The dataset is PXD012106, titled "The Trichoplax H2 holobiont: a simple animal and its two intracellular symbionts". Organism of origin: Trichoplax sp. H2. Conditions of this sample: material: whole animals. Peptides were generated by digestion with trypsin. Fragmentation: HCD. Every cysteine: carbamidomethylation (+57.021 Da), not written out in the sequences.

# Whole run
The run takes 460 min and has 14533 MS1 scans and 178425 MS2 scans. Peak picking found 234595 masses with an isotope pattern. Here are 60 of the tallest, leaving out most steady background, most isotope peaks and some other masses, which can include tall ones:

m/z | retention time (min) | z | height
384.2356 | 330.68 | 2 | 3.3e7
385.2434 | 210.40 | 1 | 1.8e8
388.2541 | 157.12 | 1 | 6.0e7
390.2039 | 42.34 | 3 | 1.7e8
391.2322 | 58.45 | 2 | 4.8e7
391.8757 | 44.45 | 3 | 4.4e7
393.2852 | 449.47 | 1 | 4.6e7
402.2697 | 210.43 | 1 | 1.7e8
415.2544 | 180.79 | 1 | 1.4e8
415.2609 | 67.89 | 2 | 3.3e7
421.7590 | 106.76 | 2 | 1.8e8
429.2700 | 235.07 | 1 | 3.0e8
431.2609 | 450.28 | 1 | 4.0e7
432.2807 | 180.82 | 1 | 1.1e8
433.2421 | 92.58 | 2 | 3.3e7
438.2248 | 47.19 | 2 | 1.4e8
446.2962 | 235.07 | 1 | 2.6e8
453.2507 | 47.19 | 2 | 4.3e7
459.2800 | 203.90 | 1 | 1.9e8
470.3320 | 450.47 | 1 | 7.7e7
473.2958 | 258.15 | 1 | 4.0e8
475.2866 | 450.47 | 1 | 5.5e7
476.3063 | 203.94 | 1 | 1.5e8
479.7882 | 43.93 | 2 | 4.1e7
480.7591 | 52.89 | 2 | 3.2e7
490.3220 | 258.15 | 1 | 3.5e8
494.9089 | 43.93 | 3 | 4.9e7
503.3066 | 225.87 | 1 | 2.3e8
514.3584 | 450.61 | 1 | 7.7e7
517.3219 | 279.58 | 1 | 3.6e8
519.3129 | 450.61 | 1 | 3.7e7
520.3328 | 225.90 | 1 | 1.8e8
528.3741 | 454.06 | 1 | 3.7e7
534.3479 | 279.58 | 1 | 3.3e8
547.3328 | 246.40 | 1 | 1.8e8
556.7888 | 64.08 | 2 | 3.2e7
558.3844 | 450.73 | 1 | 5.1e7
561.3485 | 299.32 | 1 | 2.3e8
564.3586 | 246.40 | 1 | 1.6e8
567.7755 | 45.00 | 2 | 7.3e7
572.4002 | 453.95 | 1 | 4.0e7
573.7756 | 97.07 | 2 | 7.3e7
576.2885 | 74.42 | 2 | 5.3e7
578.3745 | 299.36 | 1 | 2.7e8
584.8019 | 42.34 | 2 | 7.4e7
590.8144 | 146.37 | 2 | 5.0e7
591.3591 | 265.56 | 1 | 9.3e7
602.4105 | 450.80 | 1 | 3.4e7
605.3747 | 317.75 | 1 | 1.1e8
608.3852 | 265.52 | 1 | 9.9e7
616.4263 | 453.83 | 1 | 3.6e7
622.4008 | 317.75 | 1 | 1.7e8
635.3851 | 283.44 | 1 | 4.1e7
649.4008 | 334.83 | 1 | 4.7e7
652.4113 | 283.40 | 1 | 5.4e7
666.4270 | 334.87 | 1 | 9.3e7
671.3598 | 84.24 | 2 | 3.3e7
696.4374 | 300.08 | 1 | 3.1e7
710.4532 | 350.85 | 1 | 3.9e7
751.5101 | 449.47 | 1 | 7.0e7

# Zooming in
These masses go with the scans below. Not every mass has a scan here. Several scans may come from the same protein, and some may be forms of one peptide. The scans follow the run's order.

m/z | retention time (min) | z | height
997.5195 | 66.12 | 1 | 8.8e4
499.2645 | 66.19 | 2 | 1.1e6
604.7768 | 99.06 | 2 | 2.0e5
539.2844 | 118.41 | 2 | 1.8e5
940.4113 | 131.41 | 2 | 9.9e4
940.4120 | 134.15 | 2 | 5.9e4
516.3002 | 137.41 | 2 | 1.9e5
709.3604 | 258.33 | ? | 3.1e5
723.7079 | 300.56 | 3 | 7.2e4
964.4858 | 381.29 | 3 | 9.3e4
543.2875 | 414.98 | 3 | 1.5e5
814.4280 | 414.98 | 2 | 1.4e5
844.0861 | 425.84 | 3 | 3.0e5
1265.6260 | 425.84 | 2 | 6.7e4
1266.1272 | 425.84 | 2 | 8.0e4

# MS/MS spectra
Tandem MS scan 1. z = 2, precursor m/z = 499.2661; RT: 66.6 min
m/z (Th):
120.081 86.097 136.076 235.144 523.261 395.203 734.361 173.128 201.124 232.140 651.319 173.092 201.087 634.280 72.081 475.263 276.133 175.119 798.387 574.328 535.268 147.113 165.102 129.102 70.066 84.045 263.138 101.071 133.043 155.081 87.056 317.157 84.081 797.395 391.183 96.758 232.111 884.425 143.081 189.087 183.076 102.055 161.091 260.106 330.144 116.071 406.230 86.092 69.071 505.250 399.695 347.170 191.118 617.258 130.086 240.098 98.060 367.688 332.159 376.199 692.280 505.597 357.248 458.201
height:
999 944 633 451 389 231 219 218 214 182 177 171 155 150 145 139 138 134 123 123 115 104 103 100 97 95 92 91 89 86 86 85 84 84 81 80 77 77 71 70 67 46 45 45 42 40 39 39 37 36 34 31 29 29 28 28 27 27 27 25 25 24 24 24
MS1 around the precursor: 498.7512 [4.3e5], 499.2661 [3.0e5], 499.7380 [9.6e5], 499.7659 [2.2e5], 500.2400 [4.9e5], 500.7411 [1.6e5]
Possible sequences:
1. ISYVETSAK | 95%
Source protein: small monomeric GTPase (TRIADDRAFT_22031, B3RTD8, Trichoplax adhaerens)
Identified fragments:
* 147.113 = y1 +K
* 406.230 = y4 +TSA
* 535.268 = y5 +E
* 797.395 = y7 +YV
* 884.425 = y8 +S
* 201.124 = b2 +IS
* 129.102 = y1-H2O
* 130.086 = y1-NH3
* 173.128 = a2
* 72.081 = imm. V
* 84.045 = imm. E-H2O
* 84.081 = imm. K-NH3
* 86.097 = imm. L/I
* 102.055 = imm. E
* 136.076 = imm. Y
Probable second peptide in the scan: EAFQQYGR, charge 2, m/z 499.74; its peaks: y1 175.119, b2 201.087, y2 232.140, y3 395.203, y4 523.261, y5 651.319, y6 798.387

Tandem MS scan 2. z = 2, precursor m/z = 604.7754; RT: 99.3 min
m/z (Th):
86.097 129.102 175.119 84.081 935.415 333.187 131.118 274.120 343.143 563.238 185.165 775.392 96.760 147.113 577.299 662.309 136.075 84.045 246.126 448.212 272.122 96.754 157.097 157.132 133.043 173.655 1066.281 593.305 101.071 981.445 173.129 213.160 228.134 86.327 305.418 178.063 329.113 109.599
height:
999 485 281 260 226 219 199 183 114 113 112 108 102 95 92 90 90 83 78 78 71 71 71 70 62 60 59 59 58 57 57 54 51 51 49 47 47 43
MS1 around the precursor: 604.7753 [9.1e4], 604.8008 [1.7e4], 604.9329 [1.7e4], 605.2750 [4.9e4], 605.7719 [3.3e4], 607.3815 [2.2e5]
Possible sequences:
1. ICCLVDDGTR | 99%
Source protein: Histone deacetylase complex subunit SAP30 Sin3 binding domain-containing protein (TRIADDRAFT_25386, B3RXB1, Trichoplax adhaerens)
Identified fragments:
* 175.119 = y1 +R
* 333.187 = y3 +GT
* 448.212 = y4 +D
* 563.238 = y5 +D
* 662.309 = y6 +V
* 775.392 = y7 +L
* 935.415 = y8 +C
* 274.120 = b2 +IC
* 246.126 = a2
* 185.165 = int LV-CO
* 213.160 = int LV
* 86.097 = imm. L/I
* 133.043 = imm. C(cam)

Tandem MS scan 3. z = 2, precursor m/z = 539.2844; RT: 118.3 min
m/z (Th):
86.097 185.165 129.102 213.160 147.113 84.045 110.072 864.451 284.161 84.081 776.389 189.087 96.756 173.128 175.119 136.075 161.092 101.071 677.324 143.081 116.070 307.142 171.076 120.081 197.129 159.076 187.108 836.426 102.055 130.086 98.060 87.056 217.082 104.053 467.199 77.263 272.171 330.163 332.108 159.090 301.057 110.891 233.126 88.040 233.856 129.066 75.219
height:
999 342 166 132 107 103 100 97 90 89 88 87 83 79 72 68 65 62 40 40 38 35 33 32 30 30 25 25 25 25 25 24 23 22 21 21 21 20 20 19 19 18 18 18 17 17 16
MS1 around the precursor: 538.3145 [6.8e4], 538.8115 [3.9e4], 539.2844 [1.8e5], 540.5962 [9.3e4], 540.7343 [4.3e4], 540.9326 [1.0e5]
Possible sequences:
1. STIVEQLCK | 99%
Source protein: Adenylate kinase 7 (TRIADDRAFT_52831, B3RKN2, Trichoplax adhaerens)
Identified fragments:
* 147.113 = y1 +K
* 307.142 = y2 +C
* 677.324 = y5 +EQL
* 776.389 = y6 +V
* 189.087 = b2 +ST
* 129.102 = y1-H2O
* 130.086 = y1-NH3
* 330.163 = y5-H2O(2+)
* 171.076 = b2-H2O
* 284.161 = b3-H2O
* 161.092 = a2
* 185.165 = int IV-CO
* 213.160 = int IV
* 84.045 = imm. E-H2O
* 84.081 = imm. K-NH3
* 86.097 = imm. L/I
* 101.071 = imm. Q
* 102.055 = imm. E

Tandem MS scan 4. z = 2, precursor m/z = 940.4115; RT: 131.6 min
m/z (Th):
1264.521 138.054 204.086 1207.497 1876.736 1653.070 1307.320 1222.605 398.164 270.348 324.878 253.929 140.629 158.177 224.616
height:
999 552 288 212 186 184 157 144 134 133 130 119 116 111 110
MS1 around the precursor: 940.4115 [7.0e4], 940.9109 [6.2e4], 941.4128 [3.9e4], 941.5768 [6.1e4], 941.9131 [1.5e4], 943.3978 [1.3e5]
Possible sequences:
1. GATDASIGGDDESEASELR | 60%
Source protein: LysM domain-containing protein (TRIADDRAFT_54554, B3RSC9, Trichoplax adhaerens), if the peptide is right
Identified fragments:
* 1207.497 = y11
* 1264.521 = y12 +G
* 398.164 = b5-H2O

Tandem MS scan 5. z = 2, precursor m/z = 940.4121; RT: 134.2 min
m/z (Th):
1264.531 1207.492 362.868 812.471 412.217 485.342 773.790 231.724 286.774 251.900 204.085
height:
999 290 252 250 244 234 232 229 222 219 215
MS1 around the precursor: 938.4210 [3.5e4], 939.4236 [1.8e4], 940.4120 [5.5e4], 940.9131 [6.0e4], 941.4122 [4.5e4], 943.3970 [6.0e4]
Possible sequences:
1. GATDASIGGDDESEASELR | 60%
Source protein: LysM domain-containing protein (TRIADDRAFT_54554, B3RSC9, Trichoplax adhaerens), if the peptide is right
Identified fragments:
* 1207.492 = y11
* 1264.531 = y12 +G

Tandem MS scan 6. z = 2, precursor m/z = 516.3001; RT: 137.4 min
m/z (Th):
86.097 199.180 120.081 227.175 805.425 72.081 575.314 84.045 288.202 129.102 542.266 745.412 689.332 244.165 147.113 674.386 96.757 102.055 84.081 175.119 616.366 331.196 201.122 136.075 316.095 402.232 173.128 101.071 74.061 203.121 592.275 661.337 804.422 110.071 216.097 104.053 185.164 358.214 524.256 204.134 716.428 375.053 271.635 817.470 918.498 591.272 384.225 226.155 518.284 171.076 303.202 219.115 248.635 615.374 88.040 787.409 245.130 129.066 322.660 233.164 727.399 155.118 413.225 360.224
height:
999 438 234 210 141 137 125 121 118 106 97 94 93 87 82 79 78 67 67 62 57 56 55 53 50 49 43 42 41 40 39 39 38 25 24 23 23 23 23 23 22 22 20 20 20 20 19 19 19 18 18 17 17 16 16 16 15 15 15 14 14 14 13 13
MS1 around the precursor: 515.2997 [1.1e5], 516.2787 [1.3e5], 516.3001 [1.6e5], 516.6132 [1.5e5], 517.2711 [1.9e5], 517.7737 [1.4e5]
Possible sequences:
1. IIMVGTGGVGK | 99%
Source protein: small monomeric GTPase (TRIADDRAFT_22031, B3RTD8, Trichoplax adhaerens)
Identified fragments:
* 147.113 = y1 +K
* 204.134 = y2 +G
* 303.202 = y3 +V
* 360.224 = y4 +G
* 518.284 = y6 +TG
* 575.314 = y7 +G
* 674.386 = y8 +V
* 805.425 = y9 +M
* 918.498 = y10 +I
* 227.175 = b2 +II
* 358.214 = b3 +M
* 129.102 = y1-H2O
* 787.409 = y9-H2O
* 199.180 = a2
* 216.097 = int GTG
* 245.130 = int IM
* 72.081 = imm. V
* 74.061 = imm. T
* 84.081 = imm. K-NH3
* 86.097 = imm. L/I
* 104.053 = imm. M

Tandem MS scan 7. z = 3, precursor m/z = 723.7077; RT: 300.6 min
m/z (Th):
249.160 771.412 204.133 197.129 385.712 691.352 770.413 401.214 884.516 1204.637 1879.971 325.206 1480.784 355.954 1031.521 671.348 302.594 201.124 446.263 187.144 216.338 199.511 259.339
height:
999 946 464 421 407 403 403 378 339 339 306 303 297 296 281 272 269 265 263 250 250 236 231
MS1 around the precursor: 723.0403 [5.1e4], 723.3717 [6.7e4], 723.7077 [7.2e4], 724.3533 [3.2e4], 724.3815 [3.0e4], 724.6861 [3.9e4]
Possible sequences: not identified

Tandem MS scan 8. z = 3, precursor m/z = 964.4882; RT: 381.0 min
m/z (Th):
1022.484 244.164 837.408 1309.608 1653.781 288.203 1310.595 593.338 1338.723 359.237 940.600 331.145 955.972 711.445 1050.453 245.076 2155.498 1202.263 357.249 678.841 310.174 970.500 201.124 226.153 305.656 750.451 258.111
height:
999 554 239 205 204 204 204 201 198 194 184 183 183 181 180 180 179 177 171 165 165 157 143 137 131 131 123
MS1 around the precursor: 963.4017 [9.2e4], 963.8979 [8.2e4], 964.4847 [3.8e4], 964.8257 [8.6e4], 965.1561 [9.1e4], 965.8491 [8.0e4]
Possible sequences:
1. KVVLDGVECQIDILDTAGQEDYAAIR | 90%
Source protein: small monomeric GTPase (TRIADDRAFT_22031, B3RTD8, Trichoplax adhaerens)
Identified fragments:
* 288.203 = y2 +IR
* 359.237 = y3 +A
* 593.338 = y5 +YA
* 837.408 = y7 +ED
* 1022.484 = y9 +GQ
* 1309.608 = y12 +DTA
* 711.445 = b7
* 678.841 = b12(2+)

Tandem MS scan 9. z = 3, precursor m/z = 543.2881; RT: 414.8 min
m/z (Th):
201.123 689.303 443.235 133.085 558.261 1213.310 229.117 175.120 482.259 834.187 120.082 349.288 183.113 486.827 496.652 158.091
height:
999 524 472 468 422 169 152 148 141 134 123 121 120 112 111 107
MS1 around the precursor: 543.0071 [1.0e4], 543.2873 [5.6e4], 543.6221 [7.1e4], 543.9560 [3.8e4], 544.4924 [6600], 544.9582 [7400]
Possible sequences:
1. DLASIILNVMDGNPR | 90%
Source protein: Adenylate kinase 7 (TRIADDRAFT_52831, B3RKN2, Trichoplax adhaerens)
Identified fragments:
* 175.120 = y1 +R
* 443.235 = y4 +GNP
* 558.261 = y5 +D
* 689.303 = y6 +M
* 229.117 = b2 +DL
* 158.091 = y1-NH3
* 482.259 = b5-H2O
* 201.123 = a2

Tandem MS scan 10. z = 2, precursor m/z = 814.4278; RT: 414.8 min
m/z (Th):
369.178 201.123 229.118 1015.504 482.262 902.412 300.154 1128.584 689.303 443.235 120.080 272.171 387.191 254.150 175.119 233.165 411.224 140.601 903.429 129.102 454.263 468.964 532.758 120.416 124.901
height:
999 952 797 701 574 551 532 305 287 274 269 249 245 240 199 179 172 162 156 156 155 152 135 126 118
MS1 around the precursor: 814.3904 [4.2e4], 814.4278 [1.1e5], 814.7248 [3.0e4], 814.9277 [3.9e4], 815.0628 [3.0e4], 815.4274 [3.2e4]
The same neutral mass as scan 9, at another charge and at about the same time. Shared peaks include scan 9's b2, y1, y4 and y6.
Possible sequences:
1. DLASIILNVMDGNPR | 99%
Source protein: Adenylate kinase 7 (TRIADDRAFT_52831, B3RKN2, Trichoplax adhaerens)
Identified fragments:
* 175.119 = y1 +R
* 272.171 = y2 +P
* 443.235 = y4 +GN
* 689.303 = y6 +MD
* 902.412 = y8 +NV
* 1015.504 = y9 +L
* 1128.584 = y10 +I
* 229.118 = b2 +DL
* 300.154 = b3 +A
* 369.178 = b4-H2O
* 482.262 = b5-H2O
* 201.123 = a2

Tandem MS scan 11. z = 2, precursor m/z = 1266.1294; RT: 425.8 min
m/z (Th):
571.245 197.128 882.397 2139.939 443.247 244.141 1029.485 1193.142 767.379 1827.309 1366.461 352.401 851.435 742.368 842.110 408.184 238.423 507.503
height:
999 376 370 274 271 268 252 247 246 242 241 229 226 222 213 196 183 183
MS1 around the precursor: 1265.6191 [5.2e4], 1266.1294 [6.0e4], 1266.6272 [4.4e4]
Possible sequences:
1. SRPDDPVDFLAEYLLQNNPVID picked at isotope +1 | 60%
Source protein: Adenylate kinase 7 (TRIADDRAFT_52831, B3RKN2, Trichoplax adhaerens), if the peptide is right
Identified fragments:
* 443.247 = y4
* 244.141 = b2 +SR
* 571.245 = b5 +PDD
* 767.379 = b7 +PV
* 882.397 = b8 +D
* 197.128 = int PV

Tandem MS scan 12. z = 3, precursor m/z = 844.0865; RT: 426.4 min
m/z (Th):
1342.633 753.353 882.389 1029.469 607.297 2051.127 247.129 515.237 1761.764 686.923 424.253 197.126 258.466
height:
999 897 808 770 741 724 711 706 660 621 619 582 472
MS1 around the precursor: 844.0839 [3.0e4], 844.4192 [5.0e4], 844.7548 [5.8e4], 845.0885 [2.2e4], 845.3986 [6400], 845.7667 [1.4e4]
Possible sequences:
1. SRPDDPVDFLAEYLLQNNPVID | 90%
Source protein: Adenylate kinase 7 (TRIADDRAFT_52831, B3RKN2, Trichoplax adhaerens)
Identified fragments:
* 247.129 = y2 +ID
* 882.389 = b8
* 1029.469 = b9 +F
* 515.237 = b9(2+)
* 607.297 = b11(2+) +LA
* 1342.633 = b12 +E
* 753.353 = b13(2+) +Y
* 424.253 = int NPVI

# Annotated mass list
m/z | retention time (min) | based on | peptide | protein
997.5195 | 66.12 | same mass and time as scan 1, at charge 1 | ISYVETSAK | small monomeric GTPase (B3RTD8)
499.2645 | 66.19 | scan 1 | ISYVETSAK | small monomeric GTPase (B3RTD8)
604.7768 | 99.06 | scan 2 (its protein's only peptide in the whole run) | ICCLVDDGTR | Histone deacetylase complex subunit SAP30 Sin3 binding domain-containing protein (B3RXB1) (rests on one peptide)
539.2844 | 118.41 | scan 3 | STIVEQLCK | Adenylate kinase 7 (B3RKN2)
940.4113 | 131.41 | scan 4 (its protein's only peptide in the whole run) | GATDASIGGDDESEASELR (uncertain) | LysM domain-containing protein (B3RSC9), if the peptide is right (rests on one peptide)
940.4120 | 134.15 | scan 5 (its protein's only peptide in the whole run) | GATDASIGGDDESEASELR (uncertain) | LysM domain-containing protein (B3RSC9), if the peptide is right (rests on one peptide)
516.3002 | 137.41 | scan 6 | IIMVGTGGVGK | small monomeric GTPase (B3RTD8)
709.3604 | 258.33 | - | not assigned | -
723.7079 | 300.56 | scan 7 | not assigned | -
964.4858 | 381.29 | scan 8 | KVVLDGVECQIDILDTAGQEDYAAIR | small monomeric GTPase (B3RTD8)
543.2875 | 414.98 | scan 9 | DLASIILNVMDGNPR | Adenylate kinase 7 (B3RKN2)
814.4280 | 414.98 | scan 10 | DLASIILNVMDGNPR | Adenylate kinase 7 (B3RKN2)
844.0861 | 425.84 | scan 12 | SRPDDPVDFLAEYLLQNNPVID | Adenylate kinase 7 (B3RKN2)
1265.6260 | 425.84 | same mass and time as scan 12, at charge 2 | SRPDDPVDFLAEYLLQNNPVID | Adenylate kinase 7 (B3RKN2)
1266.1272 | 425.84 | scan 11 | SRPDDPVDFLAEYLLQNNPVID picked at isotope +1 (uncertain) | Adenylate kinase 7 (B3RKN2), if the peptide is right

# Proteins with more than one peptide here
- Scans 1, 6 and 8: 3 peptides of small monomeric GTPase (TRIADDRAFT_22031, B3RTD8, Trichoplax adhaerens). These scans cover residues 14-24, 51-76 and 147-155 of its 195 residues.
- Scans 3, 9, 10 and 12: 3 peptides of Adenylate kinase 7 (TRIADDRAFT_52831, B3RKN2, Trichoplax adhaerens). These scans cover residues 236-250, 359-367 and 682-703 of its 703 residues. Scan 11 may belong here too.